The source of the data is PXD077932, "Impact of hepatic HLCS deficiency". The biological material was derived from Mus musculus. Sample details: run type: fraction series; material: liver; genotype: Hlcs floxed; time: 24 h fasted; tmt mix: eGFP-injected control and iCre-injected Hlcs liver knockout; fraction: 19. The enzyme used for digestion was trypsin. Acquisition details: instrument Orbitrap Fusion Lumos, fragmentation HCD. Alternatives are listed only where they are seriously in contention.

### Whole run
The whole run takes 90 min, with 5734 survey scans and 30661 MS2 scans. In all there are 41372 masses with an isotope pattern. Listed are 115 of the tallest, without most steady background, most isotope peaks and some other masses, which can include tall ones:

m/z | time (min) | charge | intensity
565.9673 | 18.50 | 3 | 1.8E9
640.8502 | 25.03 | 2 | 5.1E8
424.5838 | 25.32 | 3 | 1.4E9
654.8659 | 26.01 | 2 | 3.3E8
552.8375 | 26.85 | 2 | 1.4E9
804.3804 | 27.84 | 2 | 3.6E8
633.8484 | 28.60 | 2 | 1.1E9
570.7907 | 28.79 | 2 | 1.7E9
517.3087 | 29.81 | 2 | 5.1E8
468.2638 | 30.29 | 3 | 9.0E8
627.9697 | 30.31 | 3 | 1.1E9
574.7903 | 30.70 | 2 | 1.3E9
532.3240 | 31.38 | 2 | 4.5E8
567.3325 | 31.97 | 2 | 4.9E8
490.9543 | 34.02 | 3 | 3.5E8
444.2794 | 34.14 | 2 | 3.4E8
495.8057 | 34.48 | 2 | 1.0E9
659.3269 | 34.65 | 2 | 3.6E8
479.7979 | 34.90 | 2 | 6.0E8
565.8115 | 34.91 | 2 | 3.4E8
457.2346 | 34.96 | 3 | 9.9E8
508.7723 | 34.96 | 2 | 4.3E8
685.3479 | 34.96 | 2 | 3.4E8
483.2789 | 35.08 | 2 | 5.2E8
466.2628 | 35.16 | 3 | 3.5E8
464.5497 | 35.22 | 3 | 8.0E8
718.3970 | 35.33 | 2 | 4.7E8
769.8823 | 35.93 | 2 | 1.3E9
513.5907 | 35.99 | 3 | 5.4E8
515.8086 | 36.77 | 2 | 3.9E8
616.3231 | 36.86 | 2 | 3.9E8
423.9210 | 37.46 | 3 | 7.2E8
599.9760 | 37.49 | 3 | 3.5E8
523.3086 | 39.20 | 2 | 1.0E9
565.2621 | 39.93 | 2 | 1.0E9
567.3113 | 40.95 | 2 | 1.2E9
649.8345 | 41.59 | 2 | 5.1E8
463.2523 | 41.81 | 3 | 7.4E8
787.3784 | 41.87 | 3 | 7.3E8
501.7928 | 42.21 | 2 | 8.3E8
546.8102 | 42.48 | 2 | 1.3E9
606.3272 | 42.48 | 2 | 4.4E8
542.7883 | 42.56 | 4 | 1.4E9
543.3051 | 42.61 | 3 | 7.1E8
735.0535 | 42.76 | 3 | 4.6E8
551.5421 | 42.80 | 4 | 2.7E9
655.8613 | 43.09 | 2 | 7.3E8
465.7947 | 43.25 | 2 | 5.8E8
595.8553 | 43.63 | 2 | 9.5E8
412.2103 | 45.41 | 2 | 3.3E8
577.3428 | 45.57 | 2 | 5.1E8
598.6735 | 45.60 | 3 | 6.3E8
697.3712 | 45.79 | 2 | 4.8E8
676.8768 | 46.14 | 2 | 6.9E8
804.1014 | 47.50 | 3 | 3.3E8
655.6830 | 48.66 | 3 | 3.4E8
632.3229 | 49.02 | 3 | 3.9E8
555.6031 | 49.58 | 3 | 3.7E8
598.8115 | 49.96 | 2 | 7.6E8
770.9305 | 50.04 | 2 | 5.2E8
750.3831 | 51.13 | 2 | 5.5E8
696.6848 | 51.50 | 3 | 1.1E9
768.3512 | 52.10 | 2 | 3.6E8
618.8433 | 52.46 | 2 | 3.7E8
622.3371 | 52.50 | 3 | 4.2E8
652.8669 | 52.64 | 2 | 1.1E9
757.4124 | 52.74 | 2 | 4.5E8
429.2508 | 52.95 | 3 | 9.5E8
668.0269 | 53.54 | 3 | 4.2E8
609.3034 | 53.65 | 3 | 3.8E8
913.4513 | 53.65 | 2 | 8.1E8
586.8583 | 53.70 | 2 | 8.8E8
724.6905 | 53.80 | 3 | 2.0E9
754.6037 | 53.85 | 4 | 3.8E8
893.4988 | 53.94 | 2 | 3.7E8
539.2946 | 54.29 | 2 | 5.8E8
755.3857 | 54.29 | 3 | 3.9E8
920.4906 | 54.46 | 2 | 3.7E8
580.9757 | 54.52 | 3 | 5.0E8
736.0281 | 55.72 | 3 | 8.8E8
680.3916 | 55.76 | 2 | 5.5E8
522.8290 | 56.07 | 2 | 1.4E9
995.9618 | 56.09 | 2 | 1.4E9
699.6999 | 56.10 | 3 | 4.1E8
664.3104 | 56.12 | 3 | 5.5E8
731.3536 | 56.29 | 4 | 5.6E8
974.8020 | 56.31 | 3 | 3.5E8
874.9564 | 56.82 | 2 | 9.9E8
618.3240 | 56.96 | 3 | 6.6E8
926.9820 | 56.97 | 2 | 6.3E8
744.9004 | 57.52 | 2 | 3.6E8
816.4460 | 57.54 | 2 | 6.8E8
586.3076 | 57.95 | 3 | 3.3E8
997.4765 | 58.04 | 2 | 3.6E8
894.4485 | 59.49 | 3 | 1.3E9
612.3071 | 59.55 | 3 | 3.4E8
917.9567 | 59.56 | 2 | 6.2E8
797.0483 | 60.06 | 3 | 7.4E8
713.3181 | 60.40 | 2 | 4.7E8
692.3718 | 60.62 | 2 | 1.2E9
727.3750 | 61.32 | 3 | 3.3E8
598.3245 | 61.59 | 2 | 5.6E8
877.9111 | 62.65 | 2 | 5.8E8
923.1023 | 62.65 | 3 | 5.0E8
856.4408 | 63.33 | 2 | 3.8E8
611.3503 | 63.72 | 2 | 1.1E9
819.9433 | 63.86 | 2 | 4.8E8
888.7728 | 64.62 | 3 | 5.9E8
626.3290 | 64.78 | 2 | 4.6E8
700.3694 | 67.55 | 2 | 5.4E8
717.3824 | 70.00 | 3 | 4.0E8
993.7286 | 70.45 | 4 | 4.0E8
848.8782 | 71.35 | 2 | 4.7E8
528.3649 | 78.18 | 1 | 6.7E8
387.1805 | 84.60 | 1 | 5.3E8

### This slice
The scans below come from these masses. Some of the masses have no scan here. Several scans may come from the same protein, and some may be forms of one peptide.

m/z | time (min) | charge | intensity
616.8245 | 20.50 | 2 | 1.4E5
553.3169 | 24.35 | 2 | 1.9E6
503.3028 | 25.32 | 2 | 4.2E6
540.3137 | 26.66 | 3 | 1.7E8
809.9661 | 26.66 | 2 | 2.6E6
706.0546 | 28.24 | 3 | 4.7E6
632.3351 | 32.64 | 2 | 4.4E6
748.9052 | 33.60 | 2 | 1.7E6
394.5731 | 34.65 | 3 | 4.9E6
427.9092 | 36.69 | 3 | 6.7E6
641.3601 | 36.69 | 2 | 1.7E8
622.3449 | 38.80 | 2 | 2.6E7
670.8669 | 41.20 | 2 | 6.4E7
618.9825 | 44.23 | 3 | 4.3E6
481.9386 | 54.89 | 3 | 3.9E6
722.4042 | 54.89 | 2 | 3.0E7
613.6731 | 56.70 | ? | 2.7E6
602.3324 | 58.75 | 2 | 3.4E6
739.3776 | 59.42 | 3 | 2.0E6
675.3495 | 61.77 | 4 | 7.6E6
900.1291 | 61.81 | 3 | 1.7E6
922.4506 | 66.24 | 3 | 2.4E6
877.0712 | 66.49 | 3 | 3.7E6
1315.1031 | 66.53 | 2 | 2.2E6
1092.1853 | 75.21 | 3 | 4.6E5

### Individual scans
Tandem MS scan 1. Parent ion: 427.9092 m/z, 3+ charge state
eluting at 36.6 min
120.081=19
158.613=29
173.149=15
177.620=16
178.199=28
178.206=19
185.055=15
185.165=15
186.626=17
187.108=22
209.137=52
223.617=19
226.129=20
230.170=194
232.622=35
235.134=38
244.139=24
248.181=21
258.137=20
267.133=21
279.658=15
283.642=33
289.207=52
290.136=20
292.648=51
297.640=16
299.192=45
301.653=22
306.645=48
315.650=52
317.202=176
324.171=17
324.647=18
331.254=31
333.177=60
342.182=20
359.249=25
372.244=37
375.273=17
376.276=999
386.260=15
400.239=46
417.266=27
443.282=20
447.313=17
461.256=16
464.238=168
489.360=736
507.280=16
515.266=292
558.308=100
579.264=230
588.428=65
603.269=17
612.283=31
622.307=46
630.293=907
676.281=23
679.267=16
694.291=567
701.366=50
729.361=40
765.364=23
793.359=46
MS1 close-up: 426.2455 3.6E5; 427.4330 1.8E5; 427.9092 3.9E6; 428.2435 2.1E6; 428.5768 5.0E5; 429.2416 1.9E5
Assignments: 376.276 is y1 | 489.360 is y2 | 588.428 is y3 | 317.202 is b1 | 464.238 is b2 | 579.264 is b3 | 694.291 is b4 | 793.359 is b5 | 359.249 is y1-NH3 | 400.239 is b2-CH4SO | 515.266 is b3-CH4SO | 630.293 is b4-CH4SO | 676.281 is b4-H2O | 729.361 is b5-CH4SO | 289.207 is a1 | 765.364 is a5 | 230.170 is intact tag
Top candidate: (tmt)-SM(ox)DDVIK(tmt)
Probability correct: 0.99
Next best: none close

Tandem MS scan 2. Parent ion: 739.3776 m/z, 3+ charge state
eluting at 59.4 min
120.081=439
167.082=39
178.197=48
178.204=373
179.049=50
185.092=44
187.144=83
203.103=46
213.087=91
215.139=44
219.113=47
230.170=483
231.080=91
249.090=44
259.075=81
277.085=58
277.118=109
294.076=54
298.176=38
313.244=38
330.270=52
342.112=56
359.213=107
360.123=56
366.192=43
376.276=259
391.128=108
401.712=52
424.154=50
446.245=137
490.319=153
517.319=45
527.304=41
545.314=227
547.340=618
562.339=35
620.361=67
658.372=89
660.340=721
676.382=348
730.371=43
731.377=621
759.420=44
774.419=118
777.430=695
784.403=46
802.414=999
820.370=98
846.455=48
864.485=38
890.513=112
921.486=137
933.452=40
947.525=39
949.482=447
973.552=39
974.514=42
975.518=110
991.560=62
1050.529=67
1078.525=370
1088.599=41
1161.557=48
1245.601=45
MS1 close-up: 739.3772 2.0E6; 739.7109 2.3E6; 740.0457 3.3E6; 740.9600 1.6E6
Assignments: 376.276 is y1 | 490.319 is y2 | 547.340 is y3 | 676.382 is y4 | 777.430 is y5 | 890.513 is y6 | 991.560 is y7 | 359.213 is b1 | 446.245 is b2 | 545.314 is b3 | 660.340 is b4 | 731.377 is b5 | 802.414 is b6 | 949.482 is b7 | 1078.525 is b8 | 658.372 is y4-H2O | 759.420 is y5-H2O | 973.552 is y7-H2O | 527.304 is b3-H2O | 784.403 is b6-H2O | 1161.557 is b9-CH4SO | 517.319 is a3 | 774.419 is a6 | 921.486 is a7 | 1050.529 is a8 | 187.144 is internal TL-CO | 215.139 is internal TL | 219.113 is internal AF | 231.080 is internal M(ox)T-H2O | 249.090 is internal M(ox)T | 259.075 is internal EM(ox)-H2O | 277.085 is internal EM(ox) | 277.118 is internal FE | 424.154 is internal FEM(ox) | 120.081 is F immonium | 230.170 is intact tag
Top candidate: (tmt)-ESVN(deam)AAFEM(ox)TLTEGNK(tmt)
Probability correct: 0.99
Next best: none close

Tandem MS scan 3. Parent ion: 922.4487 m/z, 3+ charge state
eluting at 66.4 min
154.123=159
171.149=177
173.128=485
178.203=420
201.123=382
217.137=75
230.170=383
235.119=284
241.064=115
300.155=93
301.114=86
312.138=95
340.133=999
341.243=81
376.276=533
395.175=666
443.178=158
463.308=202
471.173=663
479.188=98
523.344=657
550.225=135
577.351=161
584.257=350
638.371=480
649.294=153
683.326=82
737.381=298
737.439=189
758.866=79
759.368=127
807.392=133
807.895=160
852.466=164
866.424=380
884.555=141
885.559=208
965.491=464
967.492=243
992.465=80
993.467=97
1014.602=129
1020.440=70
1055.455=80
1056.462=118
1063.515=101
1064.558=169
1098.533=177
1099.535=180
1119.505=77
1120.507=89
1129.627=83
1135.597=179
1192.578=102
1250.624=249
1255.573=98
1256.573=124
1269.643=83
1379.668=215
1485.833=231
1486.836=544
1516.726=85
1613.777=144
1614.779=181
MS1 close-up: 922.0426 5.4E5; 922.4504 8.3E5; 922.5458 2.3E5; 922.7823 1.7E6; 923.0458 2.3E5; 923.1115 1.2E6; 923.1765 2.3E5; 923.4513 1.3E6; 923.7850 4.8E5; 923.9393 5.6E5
Assignments: 376.276 is y1 | 523.344 is y2 | 638.371 is y3 | 737.439 is y4 | 852.466 is y5 | 967.492 is y6 | 1098.533 is y7 | 201.123 is b2 | 1255.573 is b12 | 1250.624 is y9-H2O | 1379.668 is y10-H2O | 1063.515 is b11-CH4SO | 173.128 is a2 | 300.155 is internal IEG | 301.114 is internal NAD | 230.170 is intact tag | 1099.535 is y7 iso1 | 1256.573 is b12 iso1
Top candidate: TVLSANADHM(ox)AQIEGLMDDVDFK(tmt)
Probability correct: 0.85
Next best: another sequence or form, 0.15

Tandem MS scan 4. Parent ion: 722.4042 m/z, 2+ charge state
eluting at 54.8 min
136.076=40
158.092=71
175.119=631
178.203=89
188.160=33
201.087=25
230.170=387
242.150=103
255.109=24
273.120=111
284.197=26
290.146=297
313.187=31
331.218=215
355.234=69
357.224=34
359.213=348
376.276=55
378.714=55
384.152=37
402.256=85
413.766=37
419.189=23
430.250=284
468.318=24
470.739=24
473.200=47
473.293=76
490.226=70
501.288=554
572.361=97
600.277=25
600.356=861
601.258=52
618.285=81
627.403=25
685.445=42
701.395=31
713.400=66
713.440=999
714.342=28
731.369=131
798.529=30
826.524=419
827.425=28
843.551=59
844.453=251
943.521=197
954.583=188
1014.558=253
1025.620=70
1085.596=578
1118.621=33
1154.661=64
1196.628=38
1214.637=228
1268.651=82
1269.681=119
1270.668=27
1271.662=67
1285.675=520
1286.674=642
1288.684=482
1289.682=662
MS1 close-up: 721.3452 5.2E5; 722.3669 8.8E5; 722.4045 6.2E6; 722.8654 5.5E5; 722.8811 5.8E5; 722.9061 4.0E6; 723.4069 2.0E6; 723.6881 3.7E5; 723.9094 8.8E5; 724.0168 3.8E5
Assignments: 175.119 is y1 | 290.146 is y2 | 419.189 is y3 | 490.226 is y4 | 618.285 is y5 | 731.369 is y6 | 844.453 is y7 | 943.521 is y8 | 1014.558 is y9 | 1085.596 is y10 | 359.213 is b1 | 430.250 is b2 | 501.288 is b3 | 600.356 is b4 | 713.440 is b5 | 826.524 is b6 | 954.583 is b7 | 1025.620 is b8 | 1154.661 is b9 | 1269.681 is b10 | 158.092 is y1-NH3 | 273.120 is y2-NH3 | 473.200 is y4-NH3 | 600.277 is y5-H2O | 601.258 is y5-NH3 | 714.342 is y6-NH3 | 827.425 is y7-NH3 | 331.218 is a1 | 402.256 is a2 | 473.293 is a3 | 572.361 is a4 | 685.445 is a5 | 798.529 is a6 | 713.400 is precursor-H2O++ | 201.087 is internal AE | 242.150 is internal LQ | 284.197 is internal AVL | 313.187 is internal LQA | 355.234 is internal LLQ | 230.170 is intact tag
Top candidate: (tmt)-EAAVLLQAEDR
Probability correct: 0.99
Next best: none close

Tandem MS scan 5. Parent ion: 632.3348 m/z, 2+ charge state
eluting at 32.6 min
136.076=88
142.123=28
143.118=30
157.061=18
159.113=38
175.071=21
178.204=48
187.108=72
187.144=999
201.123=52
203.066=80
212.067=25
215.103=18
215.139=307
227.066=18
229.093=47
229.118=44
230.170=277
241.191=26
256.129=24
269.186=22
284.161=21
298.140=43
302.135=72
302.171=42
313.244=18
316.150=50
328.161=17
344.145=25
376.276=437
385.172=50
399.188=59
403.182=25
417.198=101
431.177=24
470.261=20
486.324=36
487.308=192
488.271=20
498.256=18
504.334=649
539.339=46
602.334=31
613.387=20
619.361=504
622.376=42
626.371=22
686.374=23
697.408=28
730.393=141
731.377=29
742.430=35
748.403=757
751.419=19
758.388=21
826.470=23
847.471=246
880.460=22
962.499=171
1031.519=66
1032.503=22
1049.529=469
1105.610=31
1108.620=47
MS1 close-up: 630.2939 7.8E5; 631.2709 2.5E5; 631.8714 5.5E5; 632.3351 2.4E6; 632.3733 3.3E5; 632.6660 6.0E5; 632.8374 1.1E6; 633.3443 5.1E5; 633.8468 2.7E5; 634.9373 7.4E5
Assignments: 376.276 is y1 | 504.334 is y2 | 619.361 is y3 | 748.403 is y4 | 847.471 is y5 | 962.499 is y6 | 1049.529 is y7 | 215.139 is b2 | 302.171 is b3 | 417.198 is b4 | 486.324 is y2-H2O | 487.308 is y2-NH3 | 602.334 is y3-NH3 | 730.393 is y4-H2O | 731.377 is y4-NH3 | 1031.519 is y7-H2O | 1032.503 is y7-NH3 | 284.161 is b3-H2O | 399.188 is b4-H2O | 498.256 is b5-H2O | 187.144 is a2 | 175.071 is internal SD-CO | 187.108 is internal DV-CO | 201.123 is internal LS | 203.066 is internal SD | 215.103 is internal DV | 229.118 is internal VE | 298.140 is internal LSD-H2O | 302.135 is internal SDV | 316.150 is internal LSD | 344.145 is internal DVE | 431.177 is internal SDVE | 230.170 is intact tag
Top candidate: TLSDVEDQK(tmt)
Probability correct: 0.99
Next best: none close

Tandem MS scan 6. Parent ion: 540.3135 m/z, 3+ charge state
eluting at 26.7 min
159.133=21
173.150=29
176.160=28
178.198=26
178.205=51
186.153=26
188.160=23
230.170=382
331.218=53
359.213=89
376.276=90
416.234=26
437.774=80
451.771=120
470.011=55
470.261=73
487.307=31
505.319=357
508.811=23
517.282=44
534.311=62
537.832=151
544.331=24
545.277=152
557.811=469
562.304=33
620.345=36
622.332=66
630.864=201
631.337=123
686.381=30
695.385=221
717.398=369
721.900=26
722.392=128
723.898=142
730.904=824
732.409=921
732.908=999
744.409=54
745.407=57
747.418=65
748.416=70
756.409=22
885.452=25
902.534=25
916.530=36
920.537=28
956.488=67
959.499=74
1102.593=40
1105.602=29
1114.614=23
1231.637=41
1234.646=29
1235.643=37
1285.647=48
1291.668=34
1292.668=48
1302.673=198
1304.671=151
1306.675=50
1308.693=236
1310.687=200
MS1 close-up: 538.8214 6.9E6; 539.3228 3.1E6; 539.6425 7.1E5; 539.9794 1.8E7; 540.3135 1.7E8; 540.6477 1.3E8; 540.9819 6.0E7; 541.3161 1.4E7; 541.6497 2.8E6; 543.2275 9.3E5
Assignments: 376.276 is y1 | 505.319 is y2 | 620.345 is y3 | 717.398 is y4 | 537.832 is y5++ | 630.864 is y7++ | 359.213 is b1 | 416.234 is b2 | 545.277 is b3 | 902.534 is b4 | 451.771 is b4++ | 1114.614 is b6 | 557.811 is b6++ | 622.332 is b7++ | 487.307 is y2-H2O | 331.218 is a1 | 517.282 is a3 | 534.311 is precursor-H2O+++ | 544.331 is internal GEK(tmt) | 230.170 is intact tag
Top candidate: (tmt)-EGEK(tmt)PDEK(tmt)
Probability correct: 0.99
Next best: none close

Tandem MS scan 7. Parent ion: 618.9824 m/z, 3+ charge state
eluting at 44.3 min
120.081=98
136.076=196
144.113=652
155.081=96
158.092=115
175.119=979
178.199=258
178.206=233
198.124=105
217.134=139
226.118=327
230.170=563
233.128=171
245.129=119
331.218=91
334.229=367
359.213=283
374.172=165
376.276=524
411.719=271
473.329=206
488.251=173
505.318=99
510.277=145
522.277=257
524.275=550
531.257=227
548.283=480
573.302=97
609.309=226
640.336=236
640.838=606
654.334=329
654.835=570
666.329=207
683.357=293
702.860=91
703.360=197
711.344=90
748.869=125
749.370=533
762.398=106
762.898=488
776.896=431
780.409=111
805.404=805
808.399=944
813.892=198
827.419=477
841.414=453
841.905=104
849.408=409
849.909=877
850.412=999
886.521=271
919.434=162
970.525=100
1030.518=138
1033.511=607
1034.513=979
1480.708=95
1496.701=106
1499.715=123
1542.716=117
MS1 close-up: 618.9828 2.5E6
Assignments: 175.119 is y1 | 226.118 is y3++ | 548.283 is y4 | 711.344 is y5 | 808.399 is y6 | 1033.511 is y8 | 748.869 is y12++ | 359.213 is b1 | 522.277 is b2 | 609.309 is b3 | 666.329 is b4 | 411.719 is b5++ | 524.275 is b7++ | 654.334 is b9++ | 702.860 is b10++ | 158.092 is y1-NH3 | 531.257 is y4-NH3 | 919.434 is y7-NH3 | 805.404 is b5-NH3 | 1030.518 is b7-NH3 | 331.218 is a1 | 374.172 is internal PFE | 120.081 is F immonium | 136.076 is Y immonium | 230.170 is intact tag
Top candidate: (tmt)-EYSGRPQPYPFER
Probability correct: 0.99
Next best: none close

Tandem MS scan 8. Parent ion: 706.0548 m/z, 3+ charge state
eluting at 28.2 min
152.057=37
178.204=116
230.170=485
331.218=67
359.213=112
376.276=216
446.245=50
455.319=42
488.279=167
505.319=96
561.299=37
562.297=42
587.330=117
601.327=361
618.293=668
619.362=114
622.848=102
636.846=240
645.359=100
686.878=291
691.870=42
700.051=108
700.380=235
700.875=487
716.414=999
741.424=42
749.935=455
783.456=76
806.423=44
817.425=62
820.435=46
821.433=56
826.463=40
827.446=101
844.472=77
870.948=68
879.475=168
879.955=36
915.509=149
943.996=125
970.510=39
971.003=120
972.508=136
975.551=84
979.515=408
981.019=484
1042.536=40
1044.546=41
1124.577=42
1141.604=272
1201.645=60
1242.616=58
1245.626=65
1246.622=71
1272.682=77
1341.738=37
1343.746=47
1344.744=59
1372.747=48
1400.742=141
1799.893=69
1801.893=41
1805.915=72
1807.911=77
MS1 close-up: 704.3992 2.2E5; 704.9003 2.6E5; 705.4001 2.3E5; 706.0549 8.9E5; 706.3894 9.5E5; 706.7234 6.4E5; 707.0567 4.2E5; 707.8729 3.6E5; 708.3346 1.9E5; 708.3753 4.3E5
Assignments: 716.414 is y4 | 844.472 is y5 | 915.509 is y6 | 1044.546 is y7 | 1141.604 is y8 | 749.935 is y9++ | 879.475 is y12++ | 359.213 is b1 | 446.245 is b2 | 618.293 is b4 | 975.551 is b5 | 488.279 is b5++ | 1201.645 is b7 | 601.327 is b7++ | 1272.682 is b8 | 636.846 is b8++ | 1400.742 is b9 | 700.875 is b9++ | 826.463 is y5-H2O | 827.446 is y5-NH3 | 1124.577 is y8-NH3 | 562.297 is y8-H2O++ | 741.424 is y9-NH3++ | 691.870 is b9-H2O++ | 331.218 is a1 | 1372.747 is a9 | 700.051 is precursor-H2O+++ | 700.380 is precursor-NH3+++ | 455.319 is internal K(tmt)P | 783.456 is internal PEAQK(tmt) | 230.170 is intact tag
Top candidate: (tmt)-ESGDK(tmt)PEAQK(tmt)PNE
Probability correct: 0.75
Next best: (tmt)-ESGDK(tmt)PEAQPK(tmt)NE, 0.25

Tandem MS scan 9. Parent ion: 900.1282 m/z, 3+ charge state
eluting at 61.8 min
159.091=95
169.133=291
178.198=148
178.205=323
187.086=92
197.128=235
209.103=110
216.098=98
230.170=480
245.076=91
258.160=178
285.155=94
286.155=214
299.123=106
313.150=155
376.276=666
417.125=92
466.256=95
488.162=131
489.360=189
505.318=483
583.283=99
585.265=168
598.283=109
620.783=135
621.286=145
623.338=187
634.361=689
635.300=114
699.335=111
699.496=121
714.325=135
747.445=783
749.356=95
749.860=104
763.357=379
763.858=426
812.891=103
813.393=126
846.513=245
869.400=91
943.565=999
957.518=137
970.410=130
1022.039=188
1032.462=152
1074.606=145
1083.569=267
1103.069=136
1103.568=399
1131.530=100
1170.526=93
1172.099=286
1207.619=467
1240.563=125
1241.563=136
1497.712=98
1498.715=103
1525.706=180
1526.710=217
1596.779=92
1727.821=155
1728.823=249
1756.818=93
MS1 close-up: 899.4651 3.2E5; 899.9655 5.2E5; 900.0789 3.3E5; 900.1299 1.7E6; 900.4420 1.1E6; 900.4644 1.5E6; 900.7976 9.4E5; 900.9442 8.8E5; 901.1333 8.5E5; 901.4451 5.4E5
Assignments: 376.276 is y1 | 505.318 is y2 | 634.361 is y3 | 747.445 is y4 | 846.513 is y5 | 943.565 is y6 | 1074.606 is y7 | 1103.069 is y16++ | 286.155 is b2 | 1525.706 is b12 | 763.357 is b12++ | 812.891 is b13++ | 869.400 is b14-H2O++ | 258.160 is a2 | 1497.712 is a12 | 159.091 is W immonium | 230.170 is intact tag | 763.858 is b12++ iso1 | 813.393 is b13++ iso1 | 1498.715 is a12 iso1 | 1526.710 is b12 iso1
Top candidate: VWAHYEERPVEEVMPVLEEK(tmt)
Probability correct: 0.99
Next best: none close

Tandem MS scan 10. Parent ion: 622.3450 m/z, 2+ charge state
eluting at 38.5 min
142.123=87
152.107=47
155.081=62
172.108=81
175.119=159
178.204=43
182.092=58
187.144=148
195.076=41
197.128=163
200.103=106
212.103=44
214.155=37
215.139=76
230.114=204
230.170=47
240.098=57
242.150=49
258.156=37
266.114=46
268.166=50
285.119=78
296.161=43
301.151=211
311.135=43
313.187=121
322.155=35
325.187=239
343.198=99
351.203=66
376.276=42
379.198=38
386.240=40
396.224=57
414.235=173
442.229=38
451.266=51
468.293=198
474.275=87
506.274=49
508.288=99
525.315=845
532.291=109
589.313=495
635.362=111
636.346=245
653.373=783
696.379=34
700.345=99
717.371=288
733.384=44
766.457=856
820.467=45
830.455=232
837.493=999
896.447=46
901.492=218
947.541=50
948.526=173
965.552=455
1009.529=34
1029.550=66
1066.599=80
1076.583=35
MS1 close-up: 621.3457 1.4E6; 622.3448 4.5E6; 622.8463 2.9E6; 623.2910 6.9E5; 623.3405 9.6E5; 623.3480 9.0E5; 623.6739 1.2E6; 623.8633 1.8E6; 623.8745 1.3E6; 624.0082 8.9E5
Assignments: 175.119 is y1 | 322.155 is y2 | 532.291 is y4 | 589.313 is y5 | 717.371 is y6 | 830.455 is y7 | 901.492 is y8 | 1029.550 is y9 | 215.139 is b2 | 343.198 is b3 | 414.235 is b4 | 258.156 is y2-CH4SO | 468.293 is y4-CH4SO | 525.315 is y5-CH4SO | 653.373 is y6-CH4SO | 700.345 is y6-NH3 | 766.457 is y7-CH4SO | 837.493 is y8-CH4SO | 965.552 is y9-CH4SO | 1066.599 is y10-CH4SO | 197.128 is b2-H2O | 325.187 is b3-H2O | 396.224 is b4-H2O | 187.144 is a2 | 386.240 is a4 | 268.166 is internal GPL | 301.151 is internal TQA | 313.187 is internal QAL
Top candidate: LTQALQGPLM(ox)R
Probability correct: 0.99
Next best: none close

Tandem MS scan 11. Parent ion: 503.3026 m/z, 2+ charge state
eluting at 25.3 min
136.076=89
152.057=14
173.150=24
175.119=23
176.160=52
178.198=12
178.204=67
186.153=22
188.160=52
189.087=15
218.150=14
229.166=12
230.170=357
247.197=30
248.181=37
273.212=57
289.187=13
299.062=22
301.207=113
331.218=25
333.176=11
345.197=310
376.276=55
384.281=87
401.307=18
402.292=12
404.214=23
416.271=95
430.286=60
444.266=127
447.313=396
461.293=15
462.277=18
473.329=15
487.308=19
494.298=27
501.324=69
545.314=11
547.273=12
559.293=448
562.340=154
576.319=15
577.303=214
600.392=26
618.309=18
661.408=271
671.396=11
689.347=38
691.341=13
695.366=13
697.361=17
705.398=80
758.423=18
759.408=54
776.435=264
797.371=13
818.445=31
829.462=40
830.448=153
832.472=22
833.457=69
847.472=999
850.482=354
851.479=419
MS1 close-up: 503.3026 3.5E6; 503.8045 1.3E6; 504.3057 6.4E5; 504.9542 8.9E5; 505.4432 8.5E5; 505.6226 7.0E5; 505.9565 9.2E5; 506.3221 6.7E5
Assignments: no assignments
Top candidate: unidentified

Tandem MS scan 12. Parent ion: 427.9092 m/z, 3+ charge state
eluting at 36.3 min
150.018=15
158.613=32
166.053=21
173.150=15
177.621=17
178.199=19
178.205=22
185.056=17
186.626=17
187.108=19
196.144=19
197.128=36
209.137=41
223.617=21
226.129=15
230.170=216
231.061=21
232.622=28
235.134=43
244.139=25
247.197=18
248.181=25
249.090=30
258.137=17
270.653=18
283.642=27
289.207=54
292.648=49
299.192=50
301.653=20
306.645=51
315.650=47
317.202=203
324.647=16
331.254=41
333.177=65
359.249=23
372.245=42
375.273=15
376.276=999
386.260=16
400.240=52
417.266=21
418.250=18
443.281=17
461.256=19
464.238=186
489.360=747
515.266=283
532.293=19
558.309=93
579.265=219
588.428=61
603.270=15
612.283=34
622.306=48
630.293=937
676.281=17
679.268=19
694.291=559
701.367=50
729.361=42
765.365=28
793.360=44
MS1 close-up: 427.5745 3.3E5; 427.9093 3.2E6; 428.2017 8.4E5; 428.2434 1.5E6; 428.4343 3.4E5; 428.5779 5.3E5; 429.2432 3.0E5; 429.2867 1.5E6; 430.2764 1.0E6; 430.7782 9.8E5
Same precursor as scan 1 and at about the same time. The peaks in common include scan 1's b1, b2, b3, b4, b5, y1, y2 and y3.
Assignments: 376.276 is y1 | 489.360 is y2 | 588.428 is y3 | 317.202 is b1 | 464.238 is b2 | 579.265 is b3 | 694.291 is b4 | 793.360 is b5 | 359.249 is y1-NH3 | 400.240 is b2-CH4SO | 515.266 is b3-CH4SO | 630.293 is b4-CH4SO | 676.281 is b4-H2O | 729.361 is b5-CH4SO | 289.207 is a1 | 765.365 is a5 | 231.061 is internal DD | 230.170 is intact tag
Top candidate: (tmt)-SM(ox)DDVIK(tmt)
Probability correct: 0.99
Next best: none close

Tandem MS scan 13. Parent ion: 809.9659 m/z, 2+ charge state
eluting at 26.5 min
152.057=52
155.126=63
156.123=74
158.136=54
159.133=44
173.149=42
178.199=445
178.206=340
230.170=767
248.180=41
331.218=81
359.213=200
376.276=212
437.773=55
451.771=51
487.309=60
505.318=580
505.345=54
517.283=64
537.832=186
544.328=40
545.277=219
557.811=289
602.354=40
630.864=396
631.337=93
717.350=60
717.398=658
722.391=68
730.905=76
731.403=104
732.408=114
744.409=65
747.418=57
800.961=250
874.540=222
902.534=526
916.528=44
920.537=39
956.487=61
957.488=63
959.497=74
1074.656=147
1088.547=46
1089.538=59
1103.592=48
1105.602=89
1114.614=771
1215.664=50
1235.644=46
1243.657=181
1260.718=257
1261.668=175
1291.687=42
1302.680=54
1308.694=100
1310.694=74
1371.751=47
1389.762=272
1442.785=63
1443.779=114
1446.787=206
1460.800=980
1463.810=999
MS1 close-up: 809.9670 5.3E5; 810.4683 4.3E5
Same neutral mass as scan 6, at another charge and at about the same time. Recurring here: that scan's b4++, b6, b6++, y1, y2, y4, y5++ and y7++.
Assignments: 376.276 is y1 | 505.318 is y2 | 717.398 is y4 | 1074.656 is y5 | 537.832 is y5++ | 602.354 is y6++ | 1260.718 is y7 | 630.864 is y7++ | 359.213 is b1 | 545.277 is b3 | 902.534 is b4 | 451.771 is b4++ | 1114.614 is b6 | 557.811 is b6++ | 1243.657 is b7 | 487.309 is y2-H2O | 331.218 is a1 | 517.283 is a3 | 874.540 is a4 | 1215.664 is a7 | 800.961 is precursor-H2O++ | 544.328 is internal GEK(tmt) | 230.170 is intact tag
Top candidate: (tmt)-EGEK(tmt)PDEK(tmt)
Probability correct: 0.98
Next best: none close

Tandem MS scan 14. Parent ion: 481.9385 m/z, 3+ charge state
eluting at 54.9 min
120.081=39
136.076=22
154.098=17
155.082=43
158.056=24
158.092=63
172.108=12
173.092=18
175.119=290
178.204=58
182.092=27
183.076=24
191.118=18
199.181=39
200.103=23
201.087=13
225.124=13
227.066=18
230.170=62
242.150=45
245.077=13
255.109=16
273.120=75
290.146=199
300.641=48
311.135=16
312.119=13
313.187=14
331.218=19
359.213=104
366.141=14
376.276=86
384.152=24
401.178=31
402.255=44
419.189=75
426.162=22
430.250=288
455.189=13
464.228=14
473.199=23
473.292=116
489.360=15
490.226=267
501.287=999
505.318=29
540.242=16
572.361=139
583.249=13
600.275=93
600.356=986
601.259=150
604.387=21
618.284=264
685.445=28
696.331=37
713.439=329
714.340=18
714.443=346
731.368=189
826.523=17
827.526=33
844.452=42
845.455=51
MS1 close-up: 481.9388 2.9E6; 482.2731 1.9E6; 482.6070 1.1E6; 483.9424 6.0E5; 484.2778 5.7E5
Same neutral mass as scan 4, at another charge and at about the same time. The peaks in common include scan 4's b6, y1, y2, y3, y4, y5, y6 and y7.
Assignments: 175.119 is y1 | 290.146 is y2 | 419.189 is y3 | 490.226 is y4 | 618.284 is y5 | 731.368 is y6 | 844.452 is y7 | 359.213 is b1 | 430.250 is b2 | 501.287 is b3 | 600.356 is b4 | 713.439 is b5 | 826.523 is b6 | 158.092 is y1-NH3 | 273.120 is y2-NH3 | 401.178 is y3-H2O | 473.199 is y4-NH3 | 600.275 is y5-H2O | 601.259 is y5-NH3 | 300.641 is y5-H2O++ | 714.340 is y6-NH3 | 331.218 is a1 | 402.255 is a2 | 473.292 is a3 | 572.361 is a4 | 685.445 is a5 | 172.108 is internal QA-CO | 173.092 is internal AE-CO | 183.076 is internal AE-H2O | 200.103 is internal QA | 201.087 is internal AE | 227.066 is internal ED-H2O | 242.150 is internal LQ | 245.077 is internal ED | 313.187 is internal LQA | 230.170 is intact tag
Top candidate: (tmt)-EAAVLLQAEDR
Probability correct: 0.99
Next best: none close

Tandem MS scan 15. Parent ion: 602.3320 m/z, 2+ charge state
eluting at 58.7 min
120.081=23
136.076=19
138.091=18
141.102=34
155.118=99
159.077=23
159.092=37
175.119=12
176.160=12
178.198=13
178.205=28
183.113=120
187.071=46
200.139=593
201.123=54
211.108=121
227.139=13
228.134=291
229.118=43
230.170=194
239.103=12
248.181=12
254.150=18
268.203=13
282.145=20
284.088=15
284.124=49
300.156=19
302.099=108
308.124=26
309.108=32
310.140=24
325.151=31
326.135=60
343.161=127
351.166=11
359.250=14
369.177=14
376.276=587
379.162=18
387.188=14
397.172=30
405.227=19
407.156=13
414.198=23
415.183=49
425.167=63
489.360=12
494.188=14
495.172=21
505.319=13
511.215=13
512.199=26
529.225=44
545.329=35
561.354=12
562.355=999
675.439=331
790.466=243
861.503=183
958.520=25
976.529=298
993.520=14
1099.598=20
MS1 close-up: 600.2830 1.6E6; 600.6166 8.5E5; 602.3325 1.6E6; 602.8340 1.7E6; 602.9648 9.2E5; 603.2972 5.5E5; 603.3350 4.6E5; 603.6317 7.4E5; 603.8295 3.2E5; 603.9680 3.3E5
Assignments: 376.276 is y1 | 562.355 is y2 | 675.439 is y3 | 790.466 is y4 | 861.503 is y5 | 976.529 is y6 | 228.134 is b2 | 343.161 is b3 | 414.198 is b4 | 529.225 is b5 | 359.250 is y1-NH3 | 545.329 is y2-NH3 | 958.520 is y6-H2O | 211.108 is b2-NH3 | 325.151 is b3-H2O | 326.135 is b3-NH3 | 397.172 is b4-NH3 | 511.215 is b5-H2O | 512.199 is b5-NH3 | 200.139 is a2 | 159.077 is internal DA-CO | 187.071 is internal DA | 201.123 is internal LD-CO | 229.118 is internal LD | 300.156 is internal LDA | 302.099 is internal DAD | 415.183 is internal LDAD | 159.092 is W immonium | 230.170 is intact tag
Top candidate: NLDADIWK(tmt)
Probability correct: 0.99
Next best: none close

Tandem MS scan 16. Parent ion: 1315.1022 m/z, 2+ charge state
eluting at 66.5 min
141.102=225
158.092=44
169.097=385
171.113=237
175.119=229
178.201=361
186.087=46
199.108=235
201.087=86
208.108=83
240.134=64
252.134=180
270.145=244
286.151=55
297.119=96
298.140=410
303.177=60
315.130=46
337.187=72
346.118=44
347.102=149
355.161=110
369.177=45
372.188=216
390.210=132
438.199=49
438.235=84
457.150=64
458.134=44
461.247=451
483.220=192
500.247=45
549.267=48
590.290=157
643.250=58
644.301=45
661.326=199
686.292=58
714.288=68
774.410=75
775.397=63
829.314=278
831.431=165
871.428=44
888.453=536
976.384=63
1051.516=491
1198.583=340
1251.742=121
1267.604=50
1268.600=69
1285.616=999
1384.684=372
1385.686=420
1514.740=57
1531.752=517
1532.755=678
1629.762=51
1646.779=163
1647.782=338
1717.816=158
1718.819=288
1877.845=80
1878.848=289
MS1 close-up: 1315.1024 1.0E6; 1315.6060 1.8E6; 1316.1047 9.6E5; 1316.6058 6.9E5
Assignments: 175.119 is y1 | 303.177 is y2 | 390.210 is y3 | 461.247 is y4 | 590.290 is y5 | 661.326 is y6 | 774.410 is y7 | 831.431 is y8 | 888.453 is y9 | 1051.516 is y10 | 1198.583 is y11 | 1285.616 is y12 | 1384.684 is y13 | 1531.752 is y14 | 1646.779 is y15 | 1717.816 is y16 | 1877.845 is y17 | 199.108 is b2 | 270.145 is b3 | 438.235 is b5 | 158.092 is y1-NH3 | 286.151 is y2-NH3 | 644.301 is y6-NH3 | 871.428 is y9-NH3 | 1267.604 is y12-H2O | 1268.600 is y12-NH3 | 1514.740 is y14-NH3 | 1629.762 is y15-NH3 | 252.134 is b3-H2O | 549.267 is b6-H2O | 171.113 is a2 | 141.102 is internal PA-CO | 169.097 is internal PA | 186.087 is internal GQ | 201.087 is internal AE | 240.134 is internal APA | 297.119 is internal EGQ-H2O | 298.140 is internal PAE | 315.130 is internal EGQ | 337.187 is internal PAPA | 346.118 is internal GQC(cam) | 347.102 is internal C(cam)AD | 355.161 is internal PAEG | 369.177 is internal APAE | 483.220 is internal PAEGQ | 643.250 is internal PAEGQC(cam) | 1385.686 is y13 iso1 | 1532.755 is y14 iso1 | 1718.819 is y16 iso1
Top candidate: TPAPAEGQC(cam)ADFVSFYGGLAEASQR
Probability correct: 0.99
Next best: none close

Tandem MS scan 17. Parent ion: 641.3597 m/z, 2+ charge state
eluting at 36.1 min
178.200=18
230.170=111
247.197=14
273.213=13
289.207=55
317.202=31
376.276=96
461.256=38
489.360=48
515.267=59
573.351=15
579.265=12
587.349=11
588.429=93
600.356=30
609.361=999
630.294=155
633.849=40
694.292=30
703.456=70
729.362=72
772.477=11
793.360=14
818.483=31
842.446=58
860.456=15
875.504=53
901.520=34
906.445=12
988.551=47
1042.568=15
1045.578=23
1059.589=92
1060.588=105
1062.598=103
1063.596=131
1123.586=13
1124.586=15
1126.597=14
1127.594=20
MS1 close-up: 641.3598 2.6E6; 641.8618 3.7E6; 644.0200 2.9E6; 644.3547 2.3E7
Same neutral mass as scan 1, at another charge and at about the same time. The peaks in common include scan 1's b1, b3, b4, b5, y1, y2 and y3.
Assignments: 376.276 is y1 | 489.360 is y2 | 588.429 is y3 | 703.456 is y4 | 818.483 is y5 | 317.202 is b1 | 579.265 is b3 | 694.292 is b4 | 793.360 is b5 | 906.445 is b6 | 901.520 is y6-CH4SO | 515.267 is b3-CH4SO | 630.294 is b4-CH4SO | 729.362 is b5-CH4SO | 842.446 is b6-CH4SO | 289.207 is a1 | 609.361 is precursor-CH4SO++ | 230.170 is intact tag
Top candidate: (tmt)-SM(ox)DDVIK(tmt)
Probability correct: 0.99
Next best: none close

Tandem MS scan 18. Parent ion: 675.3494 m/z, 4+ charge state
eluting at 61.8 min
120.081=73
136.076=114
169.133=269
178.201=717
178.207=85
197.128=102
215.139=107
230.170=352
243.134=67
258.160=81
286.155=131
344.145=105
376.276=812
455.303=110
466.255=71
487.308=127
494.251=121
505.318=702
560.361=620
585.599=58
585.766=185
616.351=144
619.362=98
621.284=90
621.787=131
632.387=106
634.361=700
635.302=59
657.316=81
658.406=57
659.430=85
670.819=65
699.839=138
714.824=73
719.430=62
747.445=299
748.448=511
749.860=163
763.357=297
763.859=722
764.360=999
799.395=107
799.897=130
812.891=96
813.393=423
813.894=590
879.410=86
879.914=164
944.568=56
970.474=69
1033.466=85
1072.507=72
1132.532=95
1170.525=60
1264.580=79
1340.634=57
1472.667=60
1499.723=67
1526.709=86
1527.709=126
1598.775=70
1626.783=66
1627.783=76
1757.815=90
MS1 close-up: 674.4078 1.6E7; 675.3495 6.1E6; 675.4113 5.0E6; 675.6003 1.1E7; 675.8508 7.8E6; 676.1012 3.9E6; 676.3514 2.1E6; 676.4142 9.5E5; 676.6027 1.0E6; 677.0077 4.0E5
Same neutral mass as scan 9, at another charge and at about the same time. The peaks in common include scan 9's b2, b12++, b13++, y1, y2, y3 and y4.
Assignments: 376.276 is y1 | 505.318 is y2 | 634.361 is y3 | 747.445 is y4 | 286.155 is b2 | 494.251 is b4 | 657.316 is b5 | 763.357 is b12++ | 812.891 is b13++ | 487.308 is y2-H2O | 616.351 is y3-H2O | 258.160 is a2 | 466.255 is a4 | 136.076 is Y immonium | 230.170 is intact tag
Top candidate: VWAHYEERPVEEVMPVLEEK(tmt)
Probability correct: 0.90
Next best: none close

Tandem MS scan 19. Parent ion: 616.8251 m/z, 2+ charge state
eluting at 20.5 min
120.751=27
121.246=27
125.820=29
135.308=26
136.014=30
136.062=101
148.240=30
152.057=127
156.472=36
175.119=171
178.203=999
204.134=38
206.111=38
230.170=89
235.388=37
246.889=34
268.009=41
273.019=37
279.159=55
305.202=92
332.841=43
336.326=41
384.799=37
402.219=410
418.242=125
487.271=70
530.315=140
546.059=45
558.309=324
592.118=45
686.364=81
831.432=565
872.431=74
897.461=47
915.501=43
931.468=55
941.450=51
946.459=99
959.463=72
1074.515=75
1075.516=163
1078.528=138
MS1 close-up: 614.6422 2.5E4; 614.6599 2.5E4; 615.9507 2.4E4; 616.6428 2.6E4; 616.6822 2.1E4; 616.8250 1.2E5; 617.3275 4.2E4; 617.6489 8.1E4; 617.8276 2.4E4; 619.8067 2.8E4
Assignments: 175.119 is y1 | 418.242 is y4 | 831.432 is y8 | 946.459 is y9 | 402.219 is b2 | 558.309 is b4 | 686.364 is b5 | 872.431 is b7 | 959.463 is b8 | 941.450 is b8-H2O | 530.315 is a4 | 931.468 is a8 | 230.170 is intact tag
Top candidate: (tmt)-GN(deam)GVQEGSVR
Probability correct: 0.99
Next best: none close

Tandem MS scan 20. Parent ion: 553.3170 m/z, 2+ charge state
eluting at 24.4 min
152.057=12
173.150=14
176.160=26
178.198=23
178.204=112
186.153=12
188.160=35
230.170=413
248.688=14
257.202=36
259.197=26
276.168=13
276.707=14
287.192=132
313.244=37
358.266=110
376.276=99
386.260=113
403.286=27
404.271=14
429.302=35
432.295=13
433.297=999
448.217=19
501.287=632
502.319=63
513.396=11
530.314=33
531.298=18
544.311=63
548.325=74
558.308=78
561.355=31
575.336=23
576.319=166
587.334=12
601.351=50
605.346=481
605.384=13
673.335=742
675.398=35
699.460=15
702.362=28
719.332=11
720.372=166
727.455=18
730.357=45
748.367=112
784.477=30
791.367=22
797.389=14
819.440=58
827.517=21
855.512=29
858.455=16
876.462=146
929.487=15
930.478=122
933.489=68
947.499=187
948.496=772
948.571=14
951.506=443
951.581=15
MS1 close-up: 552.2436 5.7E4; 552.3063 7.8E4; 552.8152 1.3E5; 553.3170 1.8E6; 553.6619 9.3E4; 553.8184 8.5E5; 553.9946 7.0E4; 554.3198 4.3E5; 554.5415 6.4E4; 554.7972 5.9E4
Assignments: 376.276 is y1 | 433.297 is y2 | 548.325 is y3 | 605.346 is y4 | 720.372 is y5 | 819.440 is y6 | 287.192 is b1 | 386.260 is b2 | 501.287 is b3 | 558.308 is b4 | 673.335 is b5 | 730.357 is b6 | 530.314 is y3-H2O | 531.298 is y3-NH3 | 587.334 is y4-H2O | 702.362 is y5-H2O | 259.197 is a1 | 358.266 is a2 | 544.311 is precursor-H2O++ | 230.170 is intact tag
Top candidate: (tmt)-GVDGN(deam)GK(tmt)
Probability correct: 0.99
Next best: none close

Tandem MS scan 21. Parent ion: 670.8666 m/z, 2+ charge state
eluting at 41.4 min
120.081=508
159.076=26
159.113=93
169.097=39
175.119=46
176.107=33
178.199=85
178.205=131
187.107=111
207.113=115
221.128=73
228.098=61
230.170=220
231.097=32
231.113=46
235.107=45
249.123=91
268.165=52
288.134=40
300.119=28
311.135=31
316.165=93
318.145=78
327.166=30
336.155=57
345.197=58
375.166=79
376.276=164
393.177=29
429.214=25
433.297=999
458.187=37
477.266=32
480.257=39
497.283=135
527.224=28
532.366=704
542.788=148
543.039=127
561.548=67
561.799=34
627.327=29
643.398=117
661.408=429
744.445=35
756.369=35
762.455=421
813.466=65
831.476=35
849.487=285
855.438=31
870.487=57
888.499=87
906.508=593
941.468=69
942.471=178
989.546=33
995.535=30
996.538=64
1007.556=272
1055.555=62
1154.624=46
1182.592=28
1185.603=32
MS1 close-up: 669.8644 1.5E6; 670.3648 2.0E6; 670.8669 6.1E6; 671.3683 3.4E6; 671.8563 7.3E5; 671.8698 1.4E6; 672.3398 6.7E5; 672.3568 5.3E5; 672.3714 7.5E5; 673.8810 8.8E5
Assignments: 376.276 is y1 | 433.297 is y2 | 532.366 is y3 | 661.408 is y4 | 762.455 is y5 | 849.487 is y6 | 906.508 is y7 | 1007.556 is y8 | 1154.624 is y9 | 187.107 is b2 | 643.398 is y4-H2O | 744.445 is y5-H2O | 831.476 is y6-H2O | 888.499 is y7-H2O | 989.546 is y8-H2O | 169.097 is b2-H2O | 316.165 is b3-H2O | 159.113 is a2 | 159.076 is internal TG | 207.113 is internal SF-CO | 221.128 is internal FT-CO | 231.097 is internal TE | 231.113 is internal FT-H2O | 235.107 is internal SF | 249.123 is internal FT | 318.145 is internal SFT-H2O | 336.155 is internal SFT | 393.177 is internal SFTG | 120.081 is F immonium | 230.170 is intact tag
Top candidate: VSFTGSTEVGK(tmt)
Probability correct: 0.99
Next best: none close

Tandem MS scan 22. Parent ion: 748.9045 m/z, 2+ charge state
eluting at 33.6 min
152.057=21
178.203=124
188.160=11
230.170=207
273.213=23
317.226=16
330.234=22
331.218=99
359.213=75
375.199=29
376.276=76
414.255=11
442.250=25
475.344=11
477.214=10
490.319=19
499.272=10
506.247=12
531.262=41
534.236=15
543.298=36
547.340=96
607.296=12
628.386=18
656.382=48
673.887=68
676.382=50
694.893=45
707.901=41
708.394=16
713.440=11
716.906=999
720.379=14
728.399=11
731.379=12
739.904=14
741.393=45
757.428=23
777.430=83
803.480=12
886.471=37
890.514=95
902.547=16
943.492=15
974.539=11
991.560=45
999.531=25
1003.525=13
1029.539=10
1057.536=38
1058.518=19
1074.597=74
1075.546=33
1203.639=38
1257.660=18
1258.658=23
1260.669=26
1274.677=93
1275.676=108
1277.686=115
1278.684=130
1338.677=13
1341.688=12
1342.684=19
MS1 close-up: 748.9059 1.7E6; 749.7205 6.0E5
Against scan 2, the neutral mass is about 719.32 Da lighter. The peaks in common include that scan's b1, y1, y2, y3, y4, y5, y6 and y7.
Assignments: 376.276 is y1 | 490.319 is y2 | 547.340 is y3 | 676.382 is y4 | 777.430 is y5 | 890.514 is y6 | 991.560 is y7 | 359.213 is b1 | 506.247 is b2 | 607.296 is b3 | 720.379 is b4 | 974.539 is y7-NH3 | 1074.597 is y8-CH4SO | 442.250 is b2-CH4SO | 543.298 is b3-CH4SO | 656.382 is b4-CH4SO | 757.428 is b5-CH4SO | 886.471 is b6-CH4SO | 943.492 is b7-CH4SO | 1057.536 is b8-CH4SO | 331.218 is a1 | 716.906 is precursor-CH4SO++ | 739.904 is precursor-H2O++ | 230.170 is intact tag
Top candidate: (tmt)-EM(ox)TLTEGNK(tmt)
Probability correct: 0.99
Next best: none close

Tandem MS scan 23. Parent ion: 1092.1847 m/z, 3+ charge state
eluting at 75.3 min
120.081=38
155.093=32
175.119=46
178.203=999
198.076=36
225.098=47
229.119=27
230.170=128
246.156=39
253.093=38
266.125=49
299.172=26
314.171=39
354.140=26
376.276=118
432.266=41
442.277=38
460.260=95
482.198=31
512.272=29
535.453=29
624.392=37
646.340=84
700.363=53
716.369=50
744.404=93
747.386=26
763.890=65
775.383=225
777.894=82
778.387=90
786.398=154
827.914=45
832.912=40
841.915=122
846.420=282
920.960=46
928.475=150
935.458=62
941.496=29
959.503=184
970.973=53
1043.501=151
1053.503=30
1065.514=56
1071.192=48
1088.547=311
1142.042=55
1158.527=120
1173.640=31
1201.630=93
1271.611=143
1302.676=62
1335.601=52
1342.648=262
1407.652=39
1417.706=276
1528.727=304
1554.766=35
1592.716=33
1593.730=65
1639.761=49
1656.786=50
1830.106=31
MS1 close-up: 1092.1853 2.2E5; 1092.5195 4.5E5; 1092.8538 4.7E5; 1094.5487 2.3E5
Assignments: 175.119 is y1 | 246.156 is y2 | 1335.601 is y11 | 1592.716 is y13 | 1158.527 is y19++ | 460.260 is b2 | 646.340 is b3 | 775.383 is b4 | 846.420 is b5 | 959.503 is b6 | 1088.547 is b7 | 1201.630 is b8 | 1302.676 is b9 | 1417.706 is b10 | 1554.766 is b11 | 841.915 is b12++ | 1142.042 is b17++ | 442.277 is y4-CH4SO | 700.363 is y6-CH4SO | 928.475 is y8-CH4SO | 1043.501 is y9-CH4SO | 1271.611 is y11-CH4SO | 1342.648 is y12-CH4SO | 1528.727 is y13-CH4SO | 1656.786 is y14-CH4SO | 941.496 is b6-H2O | 832.912 is b12-H2O++ | 432.266 is a2 | 747.386 is a4 | 1173.640 is a8 | 314.171 is internal EAL | 354.140 is internal TDH | 482.198 is internal TDHQ | 230.170 is intact tag
Top candidate: (tmt)-TEWEALELTDHQWALDDVEEELM(ox)AR
Probability correct: 0.99
Next best: none close

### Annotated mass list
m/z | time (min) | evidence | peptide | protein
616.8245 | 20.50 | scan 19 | (tmt)-GN(deam)GVQEGSVR | Slc25a42
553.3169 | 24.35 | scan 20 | (tmt)-GVDGN(deam)GK(tmt) | Ubr4
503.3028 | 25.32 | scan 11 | no label | -
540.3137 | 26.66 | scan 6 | (tmt)-EGEK(tmt)PDEK(tmt) | Hyou1
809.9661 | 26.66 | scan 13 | (tmt)-EGEK(tmt)PDEK(tmt) | Hyou1
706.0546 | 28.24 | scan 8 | (tmt)-ESGDK(tmt)PEAQK(tmt)PNE (uncertain) | Hyou1, if the peptide is right
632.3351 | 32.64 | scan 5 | TLSDVEDQK(tmt) | Ubr4
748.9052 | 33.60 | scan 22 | (tmt)-EM(ox)TLTEGNK(tmt) | Echs1
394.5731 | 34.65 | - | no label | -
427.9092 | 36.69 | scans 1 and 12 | (tmt)-SM(ox)DDVIK(tmt) | Aldh1a7
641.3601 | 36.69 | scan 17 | (tmt)-SM(ox)DDVIK(tmt) | Aldh1a7
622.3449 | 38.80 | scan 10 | LTQALQGPLM(ox)R | Mlycd
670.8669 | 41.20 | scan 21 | VSFTGSTEVGK(tmt) | Aldh1a7
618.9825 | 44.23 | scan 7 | (tmt)-EYSGRPQPYPFER | Slc25a42
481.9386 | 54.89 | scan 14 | (tmt)-EAAVLLQAEDR | Mlycd
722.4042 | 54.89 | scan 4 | (tmt)-EAAVLLQAEDR | Mlycd
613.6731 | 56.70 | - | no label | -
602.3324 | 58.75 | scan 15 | NLDADIWK(tmt) | Ubr4
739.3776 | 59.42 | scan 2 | (tmt)-ESVN(deam)AAFEM(ox)TLTEGNK(tmt) | Echs1
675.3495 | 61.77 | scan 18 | VWAHYEERPVEEVMPVLEEK(tmt) | Snd1
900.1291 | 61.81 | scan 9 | VWAHYEERPVEEVMPVLEEK(tmt) | Snd1
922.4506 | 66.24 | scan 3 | TVLSANADHM(ox)AQIEGLMDDVDFK(tmt) | Hyou1
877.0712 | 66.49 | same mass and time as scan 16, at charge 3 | TPAPAEGQC(cam)ADFVSFYGGLAEASQR | Mlycd
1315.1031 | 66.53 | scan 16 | TPAPAEGQC(cam)ADFVSFYGGLAEASQR | Mlycd
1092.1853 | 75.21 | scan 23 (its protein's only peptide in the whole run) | (tmt)-TEWEALELTDHQWALDDVEEELM(ox)AR | Emc3 (rests on one peptide)

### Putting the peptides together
- Scans 1, 12, 17 and 21: 2 peptides of Aldehyde dehydrogenase, cytosolic 1 (Aldh1a7, O35945). These scans cover residues 242-252 and 413-419 of its 501 residues.
- Scans 2 and 22: 2 peptides of Enoyl-CoA hydratase, mitochondrial (Echs1, Q8BH95). These scans cover residues 242-257 of its 290 residues.
- Scans 3, 6 and 13: 2 peptides of Hypoxia up-regulated protein 1 (Hyou1, Q9JKR6). These scans cover residues 318-340 and 648-655 of its 999 residues. Scan 8 may belong here too.
- Scans 4, 10, 14 and 16: 3 peptides of Malonyl-CoA decarboxylase, mitochondrial (Mlycd, Q99J39). These scans cover residues 59-83, 117-127 and 389-399 of its 492 residues.
- Scans 5, 15 and 20: 3 peptides of E3 ubiquitin-protein ligase UBR4 (Ubr4, A2AN08). These scans cover residues 166-174, 4076-4082 and 4701-4708 of its 5180 residues.
- Scans 7 and 19: 2 peptides of Mitochondrial coenzyme A transporter SLC25A42 (Slc25a42, Q8R0Y8). These scans cover residues 2-11 and 217-229 of its 318 residues.